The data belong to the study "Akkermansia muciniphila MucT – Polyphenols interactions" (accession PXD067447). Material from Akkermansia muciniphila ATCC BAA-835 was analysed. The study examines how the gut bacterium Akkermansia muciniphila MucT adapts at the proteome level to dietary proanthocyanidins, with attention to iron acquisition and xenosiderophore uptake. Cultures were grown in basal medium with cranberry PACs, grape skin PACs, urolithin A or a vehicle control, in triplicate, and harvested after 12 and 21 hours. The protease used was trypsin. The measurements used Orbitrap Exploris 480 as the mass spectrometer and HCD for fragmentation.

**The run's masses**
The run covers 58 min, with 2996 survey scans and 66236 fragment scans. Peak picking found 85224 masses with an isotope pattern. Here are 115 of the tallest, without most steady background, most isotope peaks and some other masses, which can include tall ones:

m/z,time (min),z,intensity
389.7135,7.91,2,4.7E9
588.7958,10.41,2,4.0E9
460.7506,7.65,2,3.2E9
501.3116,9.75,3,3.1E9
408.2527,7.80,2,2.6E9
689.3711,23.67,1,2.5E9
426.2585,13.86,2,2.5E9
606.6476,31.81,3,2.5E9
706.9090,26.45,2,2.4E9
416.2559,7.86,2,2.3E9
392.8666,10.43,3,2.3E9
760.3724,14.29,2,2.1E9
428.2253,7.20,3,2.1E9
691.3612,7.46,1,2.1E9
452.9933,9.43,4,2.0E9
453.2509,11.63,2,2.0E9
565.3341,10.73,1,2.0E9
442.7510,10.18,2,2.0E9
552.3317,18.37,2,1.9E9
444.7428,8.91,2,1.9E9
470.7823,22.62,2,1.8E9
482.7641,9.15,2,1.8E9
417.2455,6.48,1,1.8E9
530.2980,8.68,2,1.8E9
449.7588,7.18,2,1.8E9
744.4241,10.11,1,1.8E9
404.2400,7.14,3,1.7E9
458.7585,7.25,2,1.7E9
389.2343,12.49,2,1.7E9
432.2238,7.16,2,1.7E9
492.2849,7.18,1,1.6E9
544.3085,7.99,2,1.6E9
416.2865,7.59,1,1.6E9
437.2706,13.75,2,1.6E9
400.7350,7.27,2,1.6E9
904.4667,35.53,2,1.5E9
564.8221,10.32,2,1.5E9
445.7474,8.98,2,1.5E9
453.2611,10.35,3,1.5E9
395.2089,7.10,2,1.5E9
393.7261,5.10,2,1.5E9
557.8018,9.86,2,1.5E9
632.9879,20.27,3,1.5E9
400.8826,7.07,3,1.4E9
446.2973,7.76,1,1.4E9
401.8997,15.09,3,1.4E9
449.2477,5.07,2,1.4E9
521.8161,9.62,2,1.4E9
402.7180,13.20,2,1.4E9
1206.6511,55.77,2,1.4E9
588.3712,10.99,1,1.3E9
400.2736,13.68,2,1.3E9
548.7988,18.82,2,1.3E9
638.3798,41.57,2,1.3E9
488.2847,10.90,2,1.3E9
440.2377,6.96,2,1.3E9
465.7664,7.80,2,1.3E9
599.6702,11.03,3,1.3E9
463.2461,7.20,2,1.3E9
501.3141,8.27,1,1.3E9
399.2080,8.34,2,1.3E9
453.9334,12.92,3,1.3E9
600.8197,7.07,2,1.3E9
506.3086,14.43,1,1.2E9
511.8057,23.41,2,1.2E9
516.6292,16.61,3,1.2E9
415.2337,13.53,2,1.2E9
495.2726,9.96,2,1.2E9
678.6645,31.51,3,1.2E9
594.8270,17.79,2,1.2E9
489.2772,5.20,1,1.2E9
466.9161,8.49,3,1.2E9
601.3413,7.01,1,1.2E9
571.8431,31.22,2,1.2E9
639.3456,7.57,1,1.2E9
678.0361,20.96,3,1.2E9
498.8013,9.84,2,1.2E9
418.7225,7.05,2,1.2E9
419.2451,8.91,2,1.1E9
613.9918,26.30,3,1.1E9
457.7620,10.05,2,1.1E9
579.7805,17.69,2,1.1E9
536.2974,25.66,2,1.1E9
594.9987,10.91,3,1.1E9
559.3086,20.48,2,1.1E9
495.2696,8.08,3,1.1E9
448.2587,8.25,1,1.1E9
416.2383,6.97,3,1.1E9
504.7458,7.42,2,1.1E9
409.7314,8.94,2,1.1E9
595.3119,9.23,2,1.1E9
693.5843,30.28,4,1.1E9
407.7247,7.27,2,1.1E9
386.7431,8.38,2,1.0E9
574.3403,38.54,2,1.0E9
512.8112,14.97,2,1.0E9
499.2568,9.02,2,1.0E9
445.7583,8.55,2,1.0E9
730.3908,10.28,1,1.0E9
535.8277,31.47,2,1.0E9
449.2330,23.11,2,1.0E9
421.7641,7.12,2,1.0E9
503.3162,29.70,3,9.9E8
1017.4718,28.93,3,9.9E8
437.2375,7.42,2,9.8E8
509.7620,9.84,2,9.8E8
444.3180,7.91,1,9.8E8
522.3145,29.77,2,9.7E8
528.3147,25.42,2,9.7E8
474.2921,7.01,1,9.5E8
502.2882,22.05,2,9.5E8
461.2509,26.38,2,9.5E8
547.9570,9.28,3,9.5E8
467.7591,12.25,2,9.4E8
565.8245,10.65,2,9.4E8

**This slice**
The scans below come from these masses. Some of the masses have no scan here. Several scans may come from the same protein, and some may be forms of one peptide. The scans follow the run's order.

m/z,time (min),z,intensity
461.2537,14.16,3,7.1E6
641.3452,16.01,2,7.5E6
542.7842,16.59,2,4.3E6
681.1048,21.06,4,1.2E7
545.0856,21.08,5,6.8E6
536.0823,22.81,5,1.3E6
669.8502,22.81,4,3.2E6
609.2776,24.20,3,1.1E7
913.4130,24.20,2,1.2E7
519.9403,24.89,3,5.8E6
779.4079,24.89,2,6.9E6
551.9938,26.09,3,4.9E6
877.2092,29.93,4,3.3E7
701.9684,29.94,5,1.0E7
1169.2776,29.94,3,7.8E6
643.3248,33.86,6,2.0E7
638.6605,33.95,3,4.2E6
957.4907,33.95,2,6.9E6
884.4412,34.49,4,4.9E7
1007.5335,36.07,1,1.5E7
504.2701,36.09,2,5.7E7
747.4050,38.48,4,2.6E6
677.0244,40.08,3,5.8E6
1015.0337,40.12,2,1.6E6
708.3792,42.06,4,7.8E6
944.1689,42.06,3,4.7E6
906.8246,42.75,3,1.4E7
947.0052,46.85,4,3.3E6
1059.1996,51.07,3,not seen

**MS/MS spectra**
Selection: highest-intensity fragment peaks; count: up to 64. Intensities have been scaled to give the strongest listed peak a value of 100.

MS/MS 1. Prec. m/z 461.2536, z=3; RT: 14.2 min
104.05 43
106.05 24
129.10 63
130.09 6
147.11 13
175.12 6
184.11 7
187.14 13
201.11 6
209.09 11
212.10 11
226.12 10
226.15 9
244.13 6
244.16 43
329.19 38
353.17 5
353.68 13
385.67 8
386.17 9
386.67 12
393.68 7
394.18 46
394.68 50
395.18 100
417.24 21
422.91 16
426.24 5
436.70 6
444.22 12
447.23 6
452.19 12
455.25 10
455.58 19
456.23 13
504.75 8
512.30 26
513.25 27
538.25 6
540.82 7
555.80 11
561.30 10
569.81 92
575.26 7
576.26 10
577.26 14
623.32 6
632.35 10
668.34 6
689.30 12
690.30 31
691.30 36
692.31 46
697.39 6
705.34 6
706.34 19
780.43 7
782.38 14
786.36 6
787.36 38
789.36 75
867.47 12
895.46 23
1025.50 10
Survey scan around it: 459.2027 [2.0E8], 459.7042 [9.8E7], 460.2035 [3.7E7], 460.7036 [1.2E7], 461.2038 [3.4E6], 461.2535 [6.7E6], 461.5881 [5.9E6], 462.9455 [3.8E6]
Peptide call: DKDGRLPENLPK
Confidence: very strong
Could also be: none in contention
Fragment ions: 129.10 y1-H2O, 130.09 y1-NH3, 147.11 y1, 226.12 b2-H2O, 226.15 y2-H2O, 244.13 b2, 244.16 y2, 422.91 y11+++, 447.23 b8-H2O++, 455.25 precursor-H2O+++, 455.58 precursor-NH3+++, 456.23 b8++, 504.75 b9-NH3++, 512.30 y9++, 513.25 b9++, 561.30 y10-NH3++, 569.81 y10++, 668.34 b6-NH3, 697.39 y6, 1025.50 b9

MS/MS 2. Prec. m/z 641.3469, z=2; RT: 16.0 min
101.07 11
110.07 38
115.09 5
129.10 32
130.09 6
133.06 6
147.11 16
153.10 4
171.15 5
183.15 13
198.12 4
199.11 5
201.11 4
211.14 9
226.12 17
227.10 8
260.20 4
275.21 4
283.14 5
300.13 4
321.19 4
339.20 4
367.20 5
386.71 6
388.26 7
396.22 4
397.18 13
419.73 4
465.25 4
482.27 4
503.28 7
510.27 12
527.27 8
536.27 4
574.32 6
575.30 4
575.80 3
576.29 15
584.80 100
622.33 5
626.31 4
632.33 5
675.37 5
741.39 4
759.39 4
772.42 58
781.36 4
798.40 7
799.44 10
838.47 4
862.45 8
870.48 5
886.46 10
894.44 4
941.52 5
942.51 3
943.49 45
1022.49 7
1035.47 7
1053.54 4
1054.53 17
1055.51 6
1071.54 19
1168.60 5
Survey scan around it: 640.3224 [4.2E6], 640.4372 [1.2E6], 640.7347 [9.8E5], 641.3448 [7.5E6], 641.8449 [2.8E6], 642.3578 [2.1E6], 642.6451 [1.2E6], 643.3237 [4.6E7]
Peptide call: LPQGNPTADQLK
Confidence: very strong
Could also be: none in contention
Fragment ions: 101.07 imm Q, 129.10 y1-H2O, 130.09 y1-NH3, 147.11 y1, 183.15 a2, 198.12 internal PQ-CO, 199.11 internal PT, 211.14 b2, 226.12 internal PQ, 260.20 y2, 283.14 internal PQG, 300.13 internal QGN, 321.19 b3-H2O, 339.20 b3, 386.71 y7++, 388.26 y3, 396.22 b4, 397.18 internal PQGN, 482.27 a5, 503.28 y4, 510.27 b5, 527.27 y10-H2O++, 536.27 y10++, 574.32 y5, 575.80 y11-H2O++, 576.29 y11-NH3++, 584.80 y11++, 626.31 internal PTADQL, 632.33 precursor-H2O++, 675.37 y6, 772.42 y7, 886.46 y8, 894.44 b9, 943.49 y9, 1022.49 b10, 1053.54 y10-H2O, 1071.54 y10, 1168.60 y11

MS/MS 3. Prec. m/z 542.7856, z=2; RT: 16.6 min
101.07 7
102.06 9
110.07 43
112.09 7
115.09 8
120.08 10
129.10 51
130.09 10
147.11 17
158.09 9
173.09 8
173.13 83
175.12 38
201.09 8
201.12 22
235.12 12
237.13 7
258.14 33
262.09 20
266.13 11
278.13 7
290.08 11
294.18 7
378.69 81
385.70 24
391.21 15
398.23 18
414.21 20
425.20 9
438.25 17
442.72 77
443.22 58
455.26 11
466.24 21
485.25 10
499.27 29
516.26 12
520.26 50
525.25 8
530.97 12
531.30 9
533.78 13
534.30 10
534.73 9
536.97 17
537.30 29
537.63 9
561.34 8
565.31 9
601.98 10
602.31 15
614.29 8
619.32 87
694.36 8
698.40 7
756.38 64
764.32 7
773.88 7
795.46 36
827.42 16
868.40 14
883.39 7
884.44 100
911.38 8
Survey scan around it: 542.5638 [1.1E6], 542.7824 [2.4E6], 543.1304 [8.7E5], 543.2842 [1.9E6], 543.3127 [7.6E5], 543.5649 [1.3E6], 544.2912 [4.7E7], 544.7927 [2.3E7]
Peptide call: SLGAHVEICR
Confidence: strong
Could also be: none in contention
Fragment ions: 102.06 imm E, 110.07 imm H, 112.09 imm R-NH3, 158.09 y1-NH3, 173.13 a2, 175.12 y1, 201.12 b2, 237.13 internal HV, 258.14 b3, 266.13 internal GAH, 278.13 y2, 378.69 y6++, 391.21 y3, 414.21 y7++, 438.25 a5, 442.72 y8++, 466.24 b5, 499.27 y9++, 520.26 y4, 533.78 precursor-H2O++, 565.31 b6, 619.32 y5, 694.36 b7, 756.38 y6, 827.42 y7, 884.44 y8

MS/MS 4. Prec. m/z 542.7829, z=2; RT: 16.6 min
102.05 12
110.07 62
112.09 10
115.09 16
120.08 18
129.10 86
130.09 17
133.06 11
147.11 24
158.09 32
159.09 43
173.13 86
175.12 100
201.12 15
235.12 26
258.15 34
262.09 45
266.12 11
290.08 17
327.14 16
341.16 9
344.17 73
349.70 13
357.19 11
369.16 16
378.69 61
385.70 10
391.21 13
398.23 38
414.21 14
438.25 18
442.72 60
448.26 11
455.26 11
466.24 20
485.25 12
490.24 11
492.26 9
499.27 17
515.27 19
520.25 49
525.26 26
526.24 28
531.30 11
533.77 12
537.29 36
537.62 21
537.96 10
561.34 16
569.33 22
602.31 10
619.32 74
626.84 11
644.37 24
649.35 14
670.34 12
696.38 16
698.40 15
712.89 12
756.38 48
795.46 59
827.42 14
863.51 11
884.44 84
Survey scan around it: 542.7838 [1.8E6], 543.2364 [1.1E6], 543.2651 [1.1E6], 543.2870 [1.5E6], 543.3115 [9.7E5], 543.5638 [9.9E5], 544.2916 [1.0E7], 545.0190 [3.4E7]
Same precursor as scan 3 and at about the same time. Shared peaks include that scan's y5, y6, y6++, y7, y7++, y8, y8++ and y9++.
Peptide call: SLGAHVEICR
Confidence: very strong
Could also be: none in contention
Fragment ions: 102.05 imm E, 110.07 imm H, 112.09 imm R-NH3, 158.09 y1-NH3, 173.13 a2, 175.12 y1, 201.12 b2, 258.15 b3, 266.12 internal GAH, 378.69 y6++, 391.21 y3, 414.21 y7++, 438.25 a5, 442.72 y8++, 466.24 b5, 499.27 y9++, 520.25 y4, 533.77 precursor-H2O++, 619.32 y5, 756.38 y6, 827.42 y7, 884.44 y8

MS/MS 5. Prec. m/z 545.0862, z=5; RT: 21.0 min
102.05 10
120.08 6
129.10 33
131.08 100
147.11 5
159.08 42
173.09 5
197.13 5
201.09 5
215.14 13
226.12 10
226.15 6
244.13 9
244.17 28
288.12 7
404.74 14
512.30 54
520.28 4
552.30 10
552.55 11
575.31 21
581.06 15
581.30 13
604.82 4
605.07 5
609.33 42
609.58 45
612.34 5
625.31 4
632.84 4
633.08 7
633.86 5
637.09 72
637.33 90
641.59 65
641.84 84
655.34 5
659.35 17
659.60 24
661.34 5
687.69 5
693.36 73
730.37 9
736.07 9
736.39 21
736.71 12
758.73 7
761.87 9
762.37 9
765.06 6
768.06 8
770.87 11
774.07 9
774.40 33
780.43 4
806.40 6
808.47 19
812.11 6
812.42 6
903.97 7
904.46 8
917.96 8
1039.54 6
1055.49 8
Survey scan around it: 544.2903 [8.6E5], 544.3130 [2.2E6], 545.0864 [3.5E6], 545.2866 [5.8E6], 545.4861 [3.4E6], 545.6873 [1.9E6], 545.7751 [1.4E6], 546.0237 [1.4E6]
Against scan 1, the neutral mass is about 1339.66 Da heavier. Recurring here: that scan's y1, y2 and y9++.
Peptide call: SAELDKPQEWRDKDGRLPENLPK
Confidence: strong
Could also be: none in contention
Fragment ions: 102.05 imm E, 129.10 y1-H2O, 131.08 a2, 147.11 y1, 159.08 b2, 244.17 y2, 288.12 b3, 512.30 y9++, 575.31 y14+++, 633.86 y11++, 693.36 y17+++, 736.07 y18+++, 774.40 y19+++, 1039.54 y17++

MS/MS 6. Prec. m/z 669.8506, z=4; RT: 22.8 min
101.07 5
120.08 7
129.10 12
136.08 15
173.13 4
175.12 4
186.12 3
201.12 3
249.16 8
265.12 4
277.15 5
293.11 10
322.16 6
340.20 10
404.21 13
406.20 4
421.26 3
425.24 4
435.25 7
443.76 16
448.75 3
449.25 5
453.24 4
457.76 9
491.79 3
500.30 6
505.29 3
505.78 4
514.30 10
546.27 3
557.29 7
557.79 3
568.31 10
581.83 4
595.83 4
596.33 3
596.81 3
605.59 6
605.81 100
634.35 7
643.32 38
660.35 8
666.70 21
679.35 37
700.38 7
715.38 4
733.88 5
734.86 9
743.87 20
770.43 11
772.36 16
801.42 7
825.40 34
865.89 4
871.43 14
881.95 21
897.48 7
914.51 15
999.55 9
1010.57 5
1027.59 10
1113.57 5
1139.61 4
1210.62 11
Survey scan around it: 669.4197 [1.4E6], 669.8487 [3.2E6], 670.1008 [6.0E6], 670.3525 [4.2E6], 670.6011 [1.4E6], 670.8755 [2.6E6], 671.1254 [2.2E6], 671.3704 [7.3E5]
Peptide call: KKTGQSNGLLYEFPGGKVEPGENAR
Confidence: very strong
Could also be: none in contention
Fragment ions: 101.07 imm Q, 120.08 imm F, 129.10 b2++, 136.08 imm Y, 175.12 y1, 186.12 internal GK, 249.16 internal LY-CO, 265.12 y5-NH3++, 277.15 internal LY, 293.11 internal YE, 322.16 y6++, 340.20 internal PGGK, 404.21 y12+++, 406.20 internal LYE, 448.75 b9-H2O++, 449.25 b9-NH3++, 453.24 y13+++, 457.76 b9++, 505.29 b10-H2O++, 505.78 b10-NH3++, 514.30 b10++, 546.27 y5, 568.31 internal PGGKVE, 595.83 b11++, 605.81 y12++, 643.32 y6, 660.35 b12++, 679.35 y13++, 733.88 b13++, 734.86 y14-H2O++, 743.87 y14++, 772.36 y7, 801.42 b8, 825.40 y15++, 871.43 y8, 881.95 y16++, 897.48 b9-NH3, 914.51 b9, 1010.57 b10-NH3, 1027.59 b10, 1113.57 y11, 1210.62 y12

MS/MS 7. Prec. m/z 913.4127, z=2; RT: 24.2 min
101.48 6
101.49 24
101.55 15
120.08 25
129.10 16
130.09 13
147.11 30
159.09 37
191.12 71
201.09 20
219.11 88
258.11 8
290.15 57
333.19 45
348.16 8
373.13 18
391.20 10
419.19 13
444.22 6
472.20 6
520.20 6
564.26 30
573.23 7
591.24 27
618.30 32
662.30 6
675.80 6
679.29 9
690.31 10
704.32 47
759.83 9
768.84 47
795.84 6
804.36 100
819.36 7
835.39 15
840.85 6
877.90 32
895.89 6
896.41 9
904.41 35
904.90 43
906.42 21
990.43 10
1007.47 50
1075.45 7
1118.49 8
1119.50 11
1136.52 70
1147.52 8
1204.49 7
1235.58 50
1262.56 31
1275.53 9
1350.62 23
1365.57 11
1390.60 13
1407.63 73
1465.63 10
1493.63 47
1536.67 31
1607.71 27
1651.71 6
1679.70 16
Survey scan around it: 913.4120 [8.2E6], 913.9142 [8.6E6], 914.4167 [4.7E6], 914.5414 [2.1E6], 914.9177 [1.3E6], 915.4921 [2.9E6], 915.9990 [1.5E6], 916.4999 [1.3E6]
Peptide call: AFAEGDVETARDCQWK
Confidence: very strong
Could also be: none in contention
Fragment ions: 120.08 imm F, 129.10 y1-H2O, 130.09 y1-NH3, 147.11 y1, 159.09 imm W, 191.12 a2, 201.09 internal AE, 219.11 b2, 258.11 internal AEG, 290.15 b3, 333.19 y2, 348.16 internal FAE, 373.13 internal AEGD, 391.20 a4, 419.19 b4, 444.22 internal TARD, 564.26 y4, 573.23 b6-H2O, 591.24 b6, 618.30 y10++, 675.80 y11++, 679.29 y5, 690.31 b7, 704.32 y12++, 759.83 y13-H2O++, 768.84 y13++, 795.84 y14-NH3++, 804.36 y14++, 835.39 y6, 877.90 y15++, 904.41 precursor-H2O++, 904.90 precursor-NH3++, 906.42 y7, 1007.47 y8, 1119.50 y9-NH3, 1136.52 y9, 1235.58 y10, 1262.56 b12, 1350.62 y11, 1365.57 b13, 1390.60 y12-NH3, 1407.63 y12, 1465.63 a14, 1493.63 b14, 1536.67 y13, 1607.71 y14, 1651.71 a15, 1679.70 b15

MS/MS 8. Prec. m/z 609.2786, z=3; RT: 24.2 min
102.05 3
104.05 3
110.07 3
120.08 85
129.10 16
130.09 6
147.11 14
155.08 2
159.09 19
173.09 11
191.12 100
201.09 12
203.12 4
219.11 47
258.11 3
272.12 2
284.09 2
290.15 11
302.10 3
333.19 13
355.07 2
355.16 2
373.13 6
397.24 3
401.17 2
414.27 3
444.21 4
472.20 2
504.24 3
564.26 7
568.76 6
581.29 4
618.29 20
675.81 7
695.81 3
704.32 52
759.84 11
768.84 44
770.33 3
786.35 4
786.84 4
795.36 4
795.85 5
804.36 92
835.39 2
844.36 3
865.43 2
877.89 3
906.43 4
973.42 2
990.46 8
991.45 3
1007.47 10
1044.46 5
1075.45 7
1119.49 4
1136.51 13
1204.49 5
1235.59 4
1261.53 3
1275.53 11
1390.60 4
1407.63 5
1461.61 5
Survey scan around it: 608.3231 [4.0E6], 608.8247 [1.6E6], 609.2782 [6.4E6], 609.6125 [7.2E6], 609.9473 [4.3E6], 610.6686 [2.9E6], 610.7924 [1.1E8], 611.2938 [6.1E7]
Same neutral mass as scan 7, at another charge and at about the same time. The peaks in common include scan 7's y10, y10++, y11++, y12, y12++, y13++, y14++ and y15++.
Peptide call: AFAEGDVETARDCQWK
Confidence: very strong
Could also be: none in contention
Fragment ions: 102.05 imm E, 120.08 imm F, 129.10 y1-H2O, 130.09 y1-NH3, 147.11 y1, 155.08 internal TA-H2O, 159.09 imm W, 173.09 internal TA, 191.12 a2, 201.09 internal AE, 219.11 b2, 258.11 internal AEG, 272.12 internal GDV, 284.09 internal EGD-H2O, 290.15 b3, 302.10 internal EGD, 333.19 y2, 401.17 internal EGDV, 504.24 y8++, 564.26 y4, 568.76 y9++, 618.29 y10++, 675.81 y11++, 695.81 y12-NH3++, 704.32 y12++, 759.84 y13-H2O++, 768.84 y13++, 795.36 y14-H2O++, 795.85 y14-NH3++, 804.36 y14++, 835.39 y6, 877.89 y15++, 906.43 y7, 973.42 b10-H2O, 991.45 b10, 1007.47 y8, 1119.49 y9-NH3, 1136.51 y9, 1235.59 y10, 1390.60 y12-NH3, 1407.63 y12

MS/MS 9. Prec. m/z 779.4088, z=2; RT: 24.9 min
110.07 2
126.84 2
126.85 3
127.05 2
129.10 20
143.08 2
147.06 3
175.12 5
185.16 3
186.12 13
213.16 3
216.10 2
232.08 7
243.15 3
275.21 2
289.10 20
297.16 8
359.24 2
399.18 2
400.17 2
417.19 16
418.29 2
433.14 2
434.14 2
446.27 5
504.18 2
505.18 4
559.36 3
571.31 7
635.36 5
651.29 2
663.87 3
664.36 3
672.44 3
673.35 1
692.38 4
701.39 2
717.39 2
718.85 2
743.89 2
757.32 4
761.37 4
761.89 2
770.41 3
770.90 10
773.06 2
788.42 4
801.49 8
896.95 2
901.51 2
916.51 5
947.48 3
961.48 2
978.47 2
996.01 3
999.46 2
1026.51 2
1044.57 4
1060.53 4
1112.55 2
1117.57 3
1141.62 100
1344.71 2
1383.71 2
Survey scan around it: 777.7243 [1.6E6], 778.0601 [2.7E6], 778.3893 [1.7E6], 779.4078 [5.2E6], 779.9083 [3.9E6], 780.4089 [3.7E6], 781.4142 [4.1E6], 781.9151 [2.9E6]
Peptide call: C(pam)GGKPQDELISAIR
Confidence: strong
Could also be: none in contention
Fragment ions: 147.06 a1, 175.12 y1, 186.12 internal GK, 232.08 b2, 243.15 internal GGK, 289.10 b3, 359.24 y3, 399.18 b4-H2O, 400.17 b4-NH3, 417.19 b4, 446.27 y4, 559.36 y5, 571.31 y10++, 635.36 y11++, 663.87 y12++, 672.44 y6, 692.38 y13++, 757.32 b7, 770.41 precursor-H2O++, 770.90 precursor-NH3++, 801.49 y7, 916.51 y8, 999.46 b9, 1044.57 y9, 1112.55 b10, 1141.62 y10, 1383.71 b13

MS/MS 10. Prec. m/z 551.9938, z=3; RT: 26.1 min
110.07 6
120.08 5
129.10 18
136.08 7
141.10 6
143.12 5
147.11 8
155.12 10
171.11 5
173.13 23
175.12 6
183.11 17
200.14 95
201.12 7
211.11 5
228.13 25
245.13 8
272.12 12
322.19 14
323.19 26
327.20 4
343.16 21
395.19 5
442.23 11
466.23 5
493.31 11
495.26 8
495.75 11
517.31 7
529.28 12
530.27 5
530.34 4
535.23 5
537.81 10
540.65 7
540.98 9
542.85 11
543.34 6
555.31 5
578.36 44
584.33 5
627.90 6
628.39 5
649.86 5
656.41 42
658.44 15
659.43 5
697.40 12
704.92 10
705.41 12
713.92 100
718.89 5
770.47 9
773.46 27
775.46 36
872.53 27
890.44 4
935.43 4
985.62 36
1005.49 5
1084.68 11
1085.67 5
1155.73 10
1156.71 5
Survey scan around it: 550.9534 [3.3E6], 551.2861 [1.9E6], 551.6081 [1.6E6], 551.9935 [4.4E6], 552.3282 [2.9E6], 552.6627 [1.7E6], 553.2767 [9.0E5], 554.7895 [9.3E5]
Peptide call: NLDGVAVLVDKNRIK
Confidence: very strong
Could also be: none in contention
Fragment ions: 129.10 y1-H2O, 143.12 internal VA-CO, 147.11 y1, 171.11 internal VA, 200.14 a2, 211.11 b2-NH3, 228.13 b2, 272.12 internal DGV, 327.20 internal GVAV, 343.16 b3, 493.31 y8++, 530.34 y4, 542.85 y9++, 578.36 y10++, 627.90 y11++, 656.41 y12++, 658.44 y5, 704.92 y13-H2O++, 705.41 y13-NH3++, 713.92 y13++, 770.47 y14++, 773.46 y6, 872.53 y7, 985.62 y8, 1084.68 y9, 1155.73 y10

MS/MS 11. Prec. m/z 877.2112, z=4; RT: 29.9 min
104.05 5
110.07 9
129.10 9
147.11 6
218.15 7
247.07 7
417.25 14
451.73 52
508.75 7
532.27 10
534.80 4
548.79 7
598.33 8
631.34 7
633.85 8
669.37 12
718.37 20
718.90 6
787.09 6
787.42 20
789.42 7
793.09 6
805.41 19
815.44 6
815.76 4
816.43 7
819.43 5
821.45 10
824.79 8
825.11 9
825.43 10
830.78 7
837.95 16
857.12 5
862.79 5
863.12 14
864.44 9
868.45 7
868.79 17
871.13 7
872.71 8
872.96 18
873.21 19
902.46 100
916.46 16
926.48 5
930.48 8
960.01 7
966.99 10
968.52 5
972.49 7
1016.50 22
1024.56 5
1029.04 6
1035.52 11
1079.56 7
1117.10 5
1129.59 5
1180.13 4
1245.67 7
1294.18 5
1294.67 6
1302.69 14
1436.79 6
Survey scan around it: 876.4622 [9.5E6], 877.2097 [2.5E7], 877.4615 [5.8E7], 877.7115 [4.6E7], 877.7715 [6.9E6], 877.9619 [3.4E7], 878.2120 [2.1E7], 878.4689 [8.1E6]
Peptide call: MDTSLKLHGLVAAVHTPFKADGSLNPSSVDAQAK
Confidence: very strong
Could also be: none in contention
Fragment ions: 104.05 imm M, 110.07 imm H, 129.10 y1-H2O, 147.11 y1, 218.15 y2, 247.07 b2, 417.25 y4, 451.73 y9++, 508.75 y10++, 532.27 y5, 548.79 b10++, 598.33 b11++, 631.34 y6, 633.85 b12++, 669.37 b13++, 718.37 y7, 718.90 b14++, 787.42 b15++, 789.42 b7, 793.09 b23+++, 805.41 y8, 830.78 b24+++, 837.95 b16++, 868.79 b25+++, 872.71 precursor-H2O++++, 872.96 precursor-NH3++++, 873.21 precursor-NH3++++ 13C, 902.46 y9, 916.46 y18++, 926.48 b8, 960.01 b18++, 966.99 y19++, 1016.50 y10, 1024.56 y30+++, 1035.52 y20++, 1079.56 b10-NH3, 1117.10 b21++, 1129.59 y11, 1245.67 b24++, 1294.18 b25-NH3++, 1302.69 b25++, 1436.79 b14

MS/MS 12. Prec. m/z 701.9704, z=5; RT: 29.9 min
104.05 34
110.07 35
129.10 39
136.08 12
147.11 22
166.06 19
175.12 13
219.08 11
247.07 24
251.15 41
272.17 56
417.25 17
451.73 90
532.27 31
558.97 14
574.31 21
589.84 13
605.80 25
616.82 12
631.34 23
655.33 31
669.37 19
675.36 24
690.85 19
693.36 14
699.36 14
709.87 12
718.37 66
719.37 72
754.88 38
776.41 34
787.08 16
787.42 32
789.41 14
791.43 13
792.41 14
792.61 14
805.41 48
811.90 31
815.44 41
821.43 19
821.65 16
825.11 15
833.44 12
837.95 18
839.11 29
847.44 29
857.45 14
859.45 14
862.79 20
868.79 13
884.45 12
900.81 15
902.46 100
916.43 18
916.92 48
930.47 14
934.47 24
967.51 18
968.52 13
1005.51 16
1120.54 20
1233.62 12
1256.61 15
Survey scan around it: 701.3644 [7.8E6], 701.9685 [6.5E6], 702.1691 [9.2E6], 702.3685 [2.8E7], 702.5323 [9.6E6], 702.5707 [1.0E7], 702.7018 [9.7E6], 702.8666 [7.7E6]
The same neutral mass as scan 11, at another charge and at about the same time. Recurring here: that scan's y1, y4, y5, y6, y7, y8, y9 and y9++.
Peptide call: MDTSLKLHGLVAAVHTPFKADGSLNPSSVDAQAK
Confidence: strong
Could also be: none in contention
Fragment ions: 104.05 imm M, 110.07 imm H, 129.10 y1-H2O, 147.11 y1, 219.08 a2, 247.07 b2, 417.25 y4, 451.73 y9++, 532.27 y5, 558.97 b16+++, 631.34 y6, 669.37 b13++, 718.37 y7, 805.41 y8, 837.95 b16++, 868.79 b25+++, 884.45 y9-H2O, 902.46 y9, 1256.61 y13-NH3

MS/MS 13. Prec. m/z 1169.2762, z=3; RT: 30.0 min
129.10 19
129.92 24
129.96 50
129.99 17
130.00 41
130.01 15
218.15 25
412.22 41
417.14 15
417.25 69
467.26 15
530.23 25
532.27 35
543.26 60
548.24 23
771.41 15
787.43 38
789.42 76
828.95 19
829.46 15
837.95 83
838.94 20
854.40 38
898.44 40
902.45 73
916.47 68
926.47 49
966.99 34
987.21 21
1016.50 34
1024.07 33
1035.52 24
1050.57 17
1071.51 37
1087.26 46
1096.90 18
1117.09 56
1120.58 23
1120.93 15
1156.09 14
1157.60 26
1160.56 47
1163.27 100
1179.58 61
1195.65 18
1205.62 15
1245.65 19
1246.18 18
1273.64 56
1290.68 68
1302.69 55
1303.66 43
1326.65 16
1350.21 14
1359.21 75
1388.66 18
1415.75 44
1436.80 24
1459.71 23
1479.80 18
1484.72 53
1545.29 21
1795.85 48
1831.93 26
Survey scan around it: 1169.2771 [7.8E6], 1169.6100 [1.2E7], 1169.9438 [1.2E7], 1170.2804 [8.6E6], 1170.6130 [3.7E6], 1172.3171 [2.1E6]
Same neutral mass as scan 12, in a different charge state and at about the same time. Recurring here: that scan's b16++, y4, y5 and y9.
Peptide call: MDTSLKLHGLVAAVHTPFKADGSLNPSSVDAQAK
Confidence: very strong
Could also be: none in contention
Fragment ions: 129.10 y1-H2O, 218.15 y2, 412.22 internal SLNP, 417.14 b4-H2O, 417.25 y4, 530.23 b5-H2O, 532.27 y5, 548.24 b5, 771.41 b7-H2O, 787.43 b15++, 789.42 b7, 828.95 b16-H2O++, 837.95 b16++, 902.45 y9, 916.47 y18++, 926.47 b8, 966.99 y19++, 1016.50 y10, 1024.07 b19++, 1035.52 y20++, 1050.57 b20-H2O++, 1087.26 y32+++, 1117.09 b21++, 1120.58 y22++, 1156.09 y23++, 1163.27 precursor-H2O+++, 1195.65 b11, 1205.62 y24++, 1245.65 b24++, 1273.64 y13, 1290.68 y26++, 1302.69 b25++, 1350.21 y27-H2O++, 1359.21 y27++, 1388.66 y14, 1415.75 y28++, 1436.80 b14, 1459.71 y15, 1479.80 y29++, 1545.29 b30++, 1831.93 y18

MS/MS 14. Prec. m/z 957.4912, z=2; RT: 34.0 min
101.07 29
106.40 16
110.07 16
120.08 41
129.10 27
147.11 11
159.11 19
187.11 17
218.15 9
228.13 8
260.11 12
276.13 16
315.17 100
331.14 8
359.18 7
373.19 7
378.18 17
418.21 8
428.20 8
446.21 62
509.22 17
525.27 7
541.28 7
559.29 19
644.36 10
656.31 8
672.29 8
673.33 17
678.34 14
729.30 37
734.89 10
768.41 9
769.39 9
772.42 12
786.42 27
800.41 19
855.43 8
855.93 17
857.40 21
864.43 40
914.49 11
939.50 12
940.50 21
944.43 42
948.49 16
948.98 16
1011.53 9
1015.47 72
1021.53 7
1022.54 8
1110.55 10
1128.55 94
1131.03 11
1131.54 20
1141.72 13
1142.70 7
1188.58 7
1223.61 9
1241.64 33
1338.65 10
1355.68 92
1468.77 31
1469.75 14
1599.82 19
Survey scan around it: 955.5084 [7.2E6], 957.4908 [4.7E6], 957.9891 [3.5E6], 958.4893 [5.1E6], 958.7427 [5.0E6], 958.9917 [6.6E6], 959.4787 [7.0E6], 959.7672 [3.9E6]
Peptide call: SVQMINILASKGYMGCAK
Confidence: very strong
Could also be: none in contention
Fragment ions: 101.07 imm Q, 129.10 y1-H2O, 147.11 y1, 159.11 a2, 187.11 b2, 218.15 y2, 228.13 internal VQ, 260.11 internal QM, 315.17 b3, 359.18 internal VQM, 373.19 internal QMI, 378.18 y4, 418.21 a4, 428.20 b4-H2O, 446.21 b4, 509.22 y5, 541.28 b5-H2O, 559.29 b5, 656.31 b6-NH3, 672.29 y6, 673.33 b6, 678.34 y13++, 729.30 y7, 734.89 y14++, 768.41 b7-H2O, 769.39 b7-NH3, 786.42 b7, 800.41 y15++, 855.43 y16-H2O++, 855.93 y16-NH3++, 857.40 y8, 864.43 y16++, 944.43 y9, 948.49 precursor-H2O++, 948.98 precursor-NH3++, 1015.47 y10, 1110.55 y11-H2O, 1128.55 y11, 1241.64 y12, 1338.65 y13-NH3, 1355.68 y13, 1468.77 y14, 1599.82 y15

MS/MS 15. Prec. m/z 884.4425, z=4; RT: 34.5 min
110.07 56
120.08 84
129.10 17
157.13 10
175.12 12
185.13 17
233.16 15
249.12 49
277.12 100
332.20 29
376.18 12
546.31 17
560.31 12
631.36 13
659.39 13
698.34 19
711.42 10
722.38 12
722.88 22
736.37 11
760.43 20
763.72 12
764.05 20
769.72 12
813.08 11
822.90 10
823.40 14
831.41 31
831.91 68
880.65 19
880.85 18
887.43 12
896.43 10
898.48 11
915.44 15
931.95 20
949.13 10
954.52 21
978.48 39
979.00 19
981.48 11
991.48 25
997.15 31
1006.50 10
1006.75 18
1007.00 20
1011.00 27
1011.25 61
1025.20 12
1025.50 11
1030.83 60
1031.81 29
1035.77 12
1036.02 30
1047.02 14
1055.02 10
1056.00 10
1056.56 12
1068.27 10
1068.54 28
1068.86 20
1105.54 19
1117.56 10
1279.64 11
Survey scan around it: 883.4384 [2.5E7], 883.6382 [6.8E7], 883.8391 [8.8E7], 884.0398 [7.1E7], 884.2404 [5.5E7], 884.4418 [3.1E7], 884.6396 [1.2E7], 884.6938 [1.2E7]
Peptide call: LAFITGSTGESSSMQLEERKEIYSAWKEASAK
Confidence: strong
Could also be: none in contention
Fragment ions: 120.08 imm F, 129.10 y1-H2O, 157.13 a2, 185.13 b2, 332.20 b3, 896.43 y23+++, 898.48 y15++, 915.44 y24+++, 949.13 y25+++, 997.15 y27+++, 1030.83 y28+++, 1068.54 y29+++, 1117.56 y30+++, 1279.64 b23++
Likely also present: FEVPSRLEKIEDPNDANHLTFVAEPFENGYGHTLGNSLR (5+, m/z 883.44): 175.12 y1, 277.12 b2, 546.31 y5, 659.39 y6, 760.43 y7, 954.52 y9

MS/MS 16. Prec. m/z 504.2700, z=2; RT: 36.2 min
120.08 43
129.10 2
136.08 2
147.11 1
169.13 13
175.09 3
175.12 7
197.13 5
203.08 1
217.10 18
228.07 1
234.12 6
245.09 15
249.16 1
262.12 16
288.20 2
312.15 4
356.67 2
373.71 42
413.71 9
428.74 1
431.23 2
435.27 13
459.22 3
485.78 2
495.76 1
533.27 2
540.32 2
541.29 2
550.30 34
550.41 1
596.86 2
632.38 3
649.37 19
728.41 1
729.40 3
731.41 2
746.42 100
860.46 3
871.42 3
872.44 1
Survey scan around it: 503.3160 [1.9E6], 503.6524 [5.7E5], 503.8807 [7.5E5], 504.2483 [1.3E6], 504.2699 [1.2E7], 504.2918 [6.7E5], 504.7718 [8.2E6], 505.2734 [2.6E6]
Peptide call: FNPVDFIR
Confidence: very strong
Could also be: none in contention
Fragment ions: 120.08 imm F, 169.13 internal PV-CO, 175.12 y1, 197.13 internal PV, 234.12 a2, 245.09 b2-NH3, 262.12 b2, 288.20 y2, 312.15 internal PVD, 373.71 y6++, 435.27 y3, 459.22 internal PVDF, 495.76 precursor-NH3++, 533.27 y4-NH3, 550.30 y4, 649.37 y5, 728.41 y6-H2O, 729.40 y6-NH3, 746.42 y6, 860.46 y7

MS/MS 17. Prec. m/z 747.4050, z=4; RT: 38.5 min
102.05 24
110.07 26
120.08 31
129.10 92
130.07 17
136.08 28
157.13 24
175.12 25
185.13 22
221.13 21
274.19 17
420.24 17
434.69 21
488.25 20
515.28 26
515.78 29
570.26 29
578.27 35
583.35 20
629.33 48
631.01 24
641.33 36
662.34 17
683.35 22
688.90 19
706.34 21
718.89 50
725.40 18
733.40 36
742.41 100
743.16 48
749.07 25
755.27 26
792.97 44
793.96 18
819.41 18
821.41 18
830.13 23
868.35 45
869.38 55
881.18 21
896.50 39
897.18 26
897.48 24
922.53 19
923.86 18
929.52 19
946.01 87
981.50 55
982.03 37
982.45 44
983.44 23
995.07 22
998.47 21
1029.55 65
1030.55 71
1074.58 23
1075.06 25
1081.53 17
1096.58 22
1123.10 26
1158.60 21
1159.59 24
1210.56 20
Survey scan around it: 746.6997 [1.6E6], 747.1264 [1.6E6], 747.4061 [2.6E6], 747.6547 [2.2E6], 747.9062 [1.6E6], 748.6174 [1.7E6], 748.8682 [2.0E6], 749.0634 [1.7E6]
Peptide call: RTLEELPWAPADRLVLKEWLEEHR
Confidence: strong
Could also be: none in contention
Fragment ions: 102.05 imm E, 110.07 imm H, 175.12 y1, 420.24 b7++, 570.26 y4, 629.33 b5, 631.01 y15+++, 683.35 y5, 725.40 b6-NH3, 742.41 b6, 743.16 precursor-NH3++++, 749.07 y18+++, 897.48 y14++, 946.01 y15++, 995.07 b17++, 998.47 y7, 1074.58 y17++, 1096.58 b9, 1123.10 y18++

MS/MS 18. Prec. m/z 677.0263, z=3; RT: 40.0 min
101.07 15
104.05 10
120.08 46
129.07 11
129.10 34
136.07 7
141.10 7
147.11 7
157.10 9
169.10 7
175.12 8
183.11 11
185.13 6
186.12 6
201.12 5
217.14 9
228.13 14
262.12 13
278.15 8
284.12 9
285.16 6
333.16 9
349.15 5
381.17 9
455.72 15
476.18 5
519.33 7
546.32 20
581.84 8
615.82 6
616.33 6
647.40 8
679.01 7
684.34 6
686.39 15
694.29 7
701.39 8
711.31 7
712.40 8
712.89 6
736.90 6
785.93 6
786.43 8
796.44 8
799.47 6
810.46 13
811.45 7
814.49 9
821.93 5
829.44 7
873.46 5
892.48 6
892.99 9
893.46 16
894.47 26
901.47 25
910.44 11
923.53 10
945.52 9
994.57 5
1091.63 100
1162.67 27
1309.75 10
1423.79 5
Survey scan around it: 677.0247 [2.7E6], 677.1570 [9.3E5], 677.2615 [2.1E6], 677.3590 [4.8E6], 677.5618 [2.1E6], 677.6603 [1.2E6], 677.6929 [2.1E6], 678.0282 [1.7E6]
Peptide call: GAVGSSFNFAPALYQKLMK
Confidence: very strong
Could also be: none in contention
Fragment ions: 101.07 a2, 104.05 imm M, 120.08 imm F, 129.07 b2, 129.10 y1-H2O, 136.07 imm Y, 141.10 internal AP-CO, 147.11 y1, 157.10 internal VG, 169.10 internal AP, 185.13 internal AL, 228.13 b3, 262.12 internal FN, 278.15 y2, 285.16 b4, 333.16 internal NFA, 349.15 internal SFN, 519.33 y4, 546.32 y9++, 581.84 y10++, 647.40 y5, 701.39 internal PALYQK, 712.40 y12++, 785.93 y13++, 786.43 y13++ 13C, 810.46 y6, 829.44 y14++, 901.47 y16++, 923.53 y7, 994.57 y8, 1091.63 y9, 1162.67 y10, 1309.75 y11, 1423.79 y12

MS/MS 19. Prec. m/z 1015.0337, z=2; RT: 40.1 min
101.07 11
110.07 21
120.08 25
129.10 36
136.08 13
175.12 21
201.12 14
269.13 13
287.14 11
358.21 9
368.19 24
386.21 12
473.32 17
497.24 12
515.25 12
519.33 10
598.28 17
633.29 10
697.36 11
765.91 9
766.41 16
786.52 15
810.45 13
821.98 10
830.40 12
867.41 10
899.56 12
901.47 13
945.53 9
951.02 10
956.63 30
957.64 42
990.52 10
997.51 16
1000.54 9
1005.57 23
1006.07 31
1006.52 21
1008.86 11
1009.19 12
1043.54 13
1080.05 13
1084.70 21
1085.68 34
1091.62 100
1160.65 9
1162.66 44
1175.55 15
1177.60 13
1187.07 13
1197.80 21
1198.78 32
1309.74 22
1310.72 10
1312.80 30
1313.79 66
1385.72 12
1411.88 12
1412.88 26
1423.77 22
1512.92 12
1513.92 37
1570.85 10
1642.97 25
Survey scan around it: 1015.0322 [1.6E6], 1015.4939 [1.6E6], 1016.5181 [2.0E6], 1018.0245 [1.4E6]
Same neutral mass as scan 18, in a different charge state and at about the same time. Shared peaks include scan 18's y4, y6, y9, y10, y11, y12 and y16++.
Peptide call: GAVGSSFNFAPALYQKLMK
Confidence: very strong
Could also be: none in contention
Fragment ions: 101.07 a2, 120.08 imm F, 129.10 y1-H2O, 136.08 imm Y, 519.33 y4, 810.45 y6, 867.41 b9, 901.47 y16++, 951.02 y17++, 1006.52 precursor-NH3++, 1091.62 y9, 1162.66 y10, 1309.74 y11, 1423.77 y12, 1570.85 y13

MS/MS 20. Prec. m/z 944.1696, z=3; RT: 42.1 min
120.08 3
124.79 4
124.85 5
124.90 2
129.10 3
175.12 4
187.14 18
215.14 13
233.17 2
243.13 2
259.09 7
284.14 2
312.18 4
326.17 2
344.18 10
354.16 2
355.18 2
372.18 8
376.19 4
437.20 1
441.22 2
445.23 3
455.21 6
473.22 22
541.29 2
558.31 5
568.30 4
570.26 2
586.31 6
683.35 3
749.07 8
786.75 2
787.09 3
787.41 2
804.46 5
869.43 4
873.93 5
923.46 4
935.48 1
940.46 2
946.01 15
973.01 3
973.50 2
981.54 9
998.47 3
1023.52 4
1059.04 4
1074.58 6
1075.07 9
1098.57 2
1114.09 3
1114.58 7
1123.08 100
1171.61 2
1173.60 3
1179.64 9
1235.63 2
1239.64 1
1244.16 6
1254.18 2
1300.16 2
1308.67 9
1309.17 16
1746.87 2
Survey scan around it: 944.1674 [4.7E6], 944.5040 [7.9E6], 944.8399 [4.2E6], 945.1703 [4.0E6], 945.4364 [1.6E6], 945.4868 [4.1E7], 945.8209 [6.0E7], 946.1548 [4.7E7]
Relative to scan 17, this peptide measures about 156.10 Da lighter. The peaks in common include that scan's y1, y4, y7, y15++ and y18++. Shifted by that mass: scan 17's b5 to 473.22 (b4 here), b6 to 586.31 (b5 here), b9 to 940.46 (b8 here).
Peptide call: TLEELPWAPADRLVLKEWLEEHR
Confidence: very strong
Could also be: none in contention
Fragment ions: 175.12 y1, 187.14 a2, 215.14 b2, 243.13 internal LE, 259.09 internal EE, 284.14 internal PW, 312.18 y2, 326.17 b3-H2O, 344.18 b3, 355.18 internal PWA, 372.18 internal LEE, 441.22 y3, 445.23 a4, 455.21 b4-H2O, 473.22 b4, 558.31 a5, 568.30 b5-H2O, 570.26 y4, 586.31 b5, 683.35 b6, 787.41 b14-H2O++, 804.46 y12++, 869.43 b7, 940.46 b8, 946.01 y15++, 973.01 b17-NH3++, 981.54 b17++, 998.47 y7, 1074.58 b18++, 1114.09 y18-H2O++, 1114.58 y18-NH3++, 1123.08 y18++, 1179.64 y19++, 1235.63 y20-NH3++, 1239.64 y9, 1244.16 y20++, 1300.16 y21-NH3++, 1308.67 y21++, 1309.17 y21++ 13C

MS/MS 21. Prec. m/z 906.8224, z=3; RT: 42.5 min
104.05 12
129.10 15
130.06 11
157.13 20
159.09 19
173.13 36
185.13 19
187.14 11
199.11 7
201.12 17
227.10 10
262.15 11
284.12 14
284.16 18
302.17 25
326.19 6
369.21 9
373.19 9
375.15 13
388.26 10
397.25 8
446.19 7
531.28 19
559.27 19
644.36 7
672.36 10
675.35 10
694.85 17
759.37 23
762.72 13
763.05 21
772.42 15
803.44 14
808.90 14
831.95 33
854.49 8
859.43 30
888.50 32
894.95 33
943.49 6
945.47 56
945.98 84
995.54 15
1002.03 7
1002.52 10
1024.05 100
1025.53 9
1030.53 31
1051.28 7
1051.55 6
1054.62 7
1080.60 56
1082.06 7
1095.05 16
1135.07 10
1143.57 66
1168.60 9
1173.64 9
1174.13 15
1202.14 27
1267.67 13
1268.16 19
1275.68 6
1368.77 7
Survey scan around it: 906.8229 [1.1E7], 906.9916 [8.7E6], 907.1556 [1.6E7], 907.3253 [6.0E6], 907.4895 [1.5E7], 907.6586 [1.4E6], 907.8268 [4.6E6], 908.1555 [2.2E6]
Relative to scan 2, the neutral mass is about 1436.77 Da heavier. The peaks in common include that scan's y3, y7 and y11.
Peptide call: ALMGWLGVDLGPARLPQGNPTADQLK
Confidence: very strong
Could also be: none in contention
Fragment ions: 104.05 imm M, 129.10 y1-H2O, 157.13 a2, 159.09 imm W, 185.13 b2, 373.19 b4, 375.15 internal MGW, 388.26 y3, 531.28 a5, 559.27 b5, 672.36 b6, 772.42 y7, 803.44 y15++, 831.95 y16++, 888.50 b17++, 995.54 y19++, 1024.05 y20++, 1080.60 y21++, 1168.60 y11, 1173.64 y22++, 1174.13 y22++ 13C, 1202.14 y23++, 1267.67 y24++

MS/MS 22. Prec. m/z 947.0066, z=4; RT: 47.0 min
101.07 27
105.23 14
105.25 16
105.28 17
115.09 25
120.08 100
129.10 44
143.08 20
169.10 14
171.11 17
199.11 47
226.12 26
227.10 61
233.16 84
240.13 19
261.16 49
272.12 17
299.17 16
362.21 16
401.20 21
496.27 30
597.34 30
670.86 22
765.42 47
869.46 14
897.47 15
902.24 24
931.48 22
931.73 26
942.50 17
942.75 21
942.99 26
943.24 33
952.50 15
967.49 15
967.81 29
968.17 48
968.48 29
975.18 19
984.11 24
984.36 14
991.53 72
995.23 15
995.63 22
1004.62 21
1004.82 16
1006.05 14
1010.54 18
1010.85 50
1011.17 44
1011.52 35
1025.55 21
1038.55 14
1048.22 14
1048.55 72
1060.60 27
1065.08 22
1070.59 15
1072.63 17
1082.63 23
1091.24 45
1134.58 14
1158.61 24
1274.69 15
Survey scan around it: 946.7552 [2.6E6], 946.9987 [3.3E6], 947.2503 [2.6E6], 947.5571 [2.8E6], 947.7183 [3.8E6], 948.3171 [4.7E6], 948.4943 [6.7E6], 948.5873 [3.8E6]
Peptide call: unknown

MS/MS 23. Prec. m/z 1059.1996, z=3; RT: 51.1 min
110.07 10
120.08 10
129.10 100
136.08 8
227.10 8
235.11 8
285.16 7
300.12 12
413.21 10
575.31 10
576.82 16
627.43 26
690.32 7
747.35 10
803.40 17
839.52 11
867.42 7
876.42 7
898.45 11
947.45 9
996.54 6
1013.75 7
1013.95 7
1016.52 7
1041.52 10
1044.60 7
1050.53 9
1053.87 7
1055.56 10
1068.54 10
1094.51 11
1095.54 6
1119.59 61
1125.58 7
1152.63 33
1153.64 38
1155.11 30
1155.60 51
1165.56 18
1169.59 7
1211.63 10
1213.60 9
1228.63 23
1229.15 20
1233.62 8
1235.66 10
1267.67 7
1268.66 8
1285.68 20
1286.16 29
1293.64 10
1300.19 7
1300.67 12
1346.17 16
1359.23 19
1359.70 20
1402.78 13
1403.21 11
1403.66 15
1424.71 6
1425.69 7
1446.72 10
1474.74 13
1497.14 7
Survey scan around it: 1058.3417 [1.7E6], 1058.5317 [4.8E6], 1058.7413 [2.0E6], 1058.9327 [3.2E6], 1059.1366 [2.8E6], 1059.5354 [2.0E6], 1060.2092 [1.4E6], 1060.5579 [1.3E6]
Against scan 18, the neutral mass is about 1146.52 Da heavier. Recurring here: that scan's b4. Moved by the same mass, divided by the ion's charge: that scan's y1 to 1293.64 (y12 here), y9++ to 1119.59 (y20++ here), y10++ to 1155.11 (y21++ here), y12++ to 1285.68 (y23++ here), y16++ to 1474.74 (y27++ here).
Peptide call: GAVGSSFNFAPALYQKLMKAFAEGDVETAR
Confidence: strong
Could also be: none in contention
Fragment ions: 120.08 imm F, 136.08 imm Y, 285.16 b4, 575.31 y5, 747.35 y7, 876.42 y8, 947.45 y9, 1016.52 y28+++, 1094.51 y10, 1119.59 y20++, 1155.11 y21++, 1155.60 y21++ 13C, 1165.56 y11, 1228.63 y22++, 1285.68 y23++, 1293.64 y12, 1424.71 y13, 1474.74 y27++

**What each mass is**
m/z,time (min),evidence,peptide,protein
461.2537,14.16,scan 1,DKDGRLPENLPK,lpxK
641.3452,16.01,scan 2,LPQGNPTADQLK,Dihydrodipicolinate synthetase (B2UNP3)
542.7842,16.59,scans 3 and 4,SLGAHVEICR,lpxK
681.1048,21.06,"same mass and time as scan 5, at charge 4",SAELDKPQEWRDKDGRLPENLPK,lpxK
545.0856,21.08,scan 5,SAELDKPQEWRDKDGRLPENLPK,lpxK
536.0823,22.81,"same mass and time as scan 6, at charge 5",KKTGQSNGLLYEFPGGKVEPGENAR,8-oxo-dGTP diphosphatase (B2ULQ1)
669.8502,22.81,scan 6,KKTGQSNGLLYEFPGGKVEPGENAR,8-oxo-dGTP diphosphatase (B2ULQ1)
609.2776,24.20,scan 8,AFAEGDVETARDCQWK,Dihydrodipicolinate synthetase (B2UNP3)
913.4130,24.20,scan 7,AFAEGDVETARDCQWK,Dihydrodipicolinate synthetase (B2UNP3)
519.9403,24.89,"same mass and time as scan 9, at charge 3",C(pam)GGKPQDELISAIR,lpxK
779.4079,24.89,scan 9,C(pam)GGKPQDELISAIR,lpxK
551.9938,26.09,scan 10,NLDGVAVLVDKNRIK,lpxK
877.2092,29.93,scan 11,MDTSLKLHGLVAAVHTPFKADGSLNPSSVDAQAK,Dihydrodipicolinate synthetase (B2UNP3)
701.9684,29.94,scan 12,MDTSLKLHGLVAAVHTPFKADGSLNPSSVDAQAK,Dihydrodipicolinate synthetase (B2UNP3)
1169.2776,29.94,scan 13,MDTSLKLHGLVAAVHTPFKADGSLNPSSVDAQAK,Dihydrodipicolinate synthetase (B2UNP3)
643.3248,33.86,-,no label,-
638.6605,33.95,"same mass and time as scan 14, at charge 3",SVQMINILASKGYMGCAK,Dihydrodipicolinate synthetase (B2UNP3)
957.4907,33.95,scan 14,SVQMINILASKGYMGCAK,Dihydrodipicolinate synthetase (B2UNP3)
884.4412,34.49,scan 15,LAFITGSTGESSSMQLEERKEIYSAWKEASAK,Dihydrodipicolinate synthetase (B2UNP3)
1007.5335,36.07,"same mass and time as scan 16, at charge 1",FNPVDFIR,Dihydrodipicolinate synthetase (B2UNP3)
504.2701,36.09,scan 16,FNPVDFIR,Dihydrodipicolinate synthetase (B2UNP3)
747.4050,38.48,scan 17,RTLEELPWAPADRLVLKEWLEEHR,8-oxo-dGTP diphosphatase (B2ULQ1)
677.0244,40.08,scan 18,GAVGSSFNFAPALYQKLMK,Dihydrodipicolinate synthetase (B2UNP3)
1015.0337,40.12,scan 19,GAVGSSFNFAPALYQKLMK,Dihydrodipicolinate synthetase (B2UNP3)
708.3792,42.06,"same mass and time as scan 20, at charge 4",TLEELPWAPADRLVLKEWLEEHR,8-oxo-dGTP diphosphatase (B2ULQ1)
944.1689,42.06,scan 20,TLEELPWAPADRLVLKEWLEEHR,8-oxo-dGTP diphosphatase (B2ULQ1)
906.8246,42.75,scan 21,ALMGWLGVDLGPARLPQGNPTADQLK,Dihydrodipicolinate synthetase (B2UNP3)
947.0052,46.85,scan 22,no label,-
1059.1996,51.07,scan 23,GAVGSSFNFAPALYQKLMKAFAEGDVETAR,Dihydrodipicolinate synthetase (B2UNP3)

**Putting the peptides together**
- Scans 1, 3, 4, 5, 9 and 10: 5 peptides of Tetraacyldisaccharide 4'-kinase (lpxK, B2UPD5). These scans cover residues 104-126, 151-165, 234-247 and 302-311 of its 401 residues.
- Scans 2, 7, 8, 11, 12, 13, 14, 15, 16, 18, 19, 21 and 23: 9 peptides of Dihydrodipicolinate synthetase (Amuc_1946, B2UNP3). These scans cover residues 1-34, 43-74, 151-158 and 210-288 of its 305 residues.
- Scans 6, 17 and 20: 3 peptides of 8-oxo-dGTP diphosphatase (Amuc_0100, B2ULQ1). These scans cover residues 26-50 and 112-135 of its 135 residues.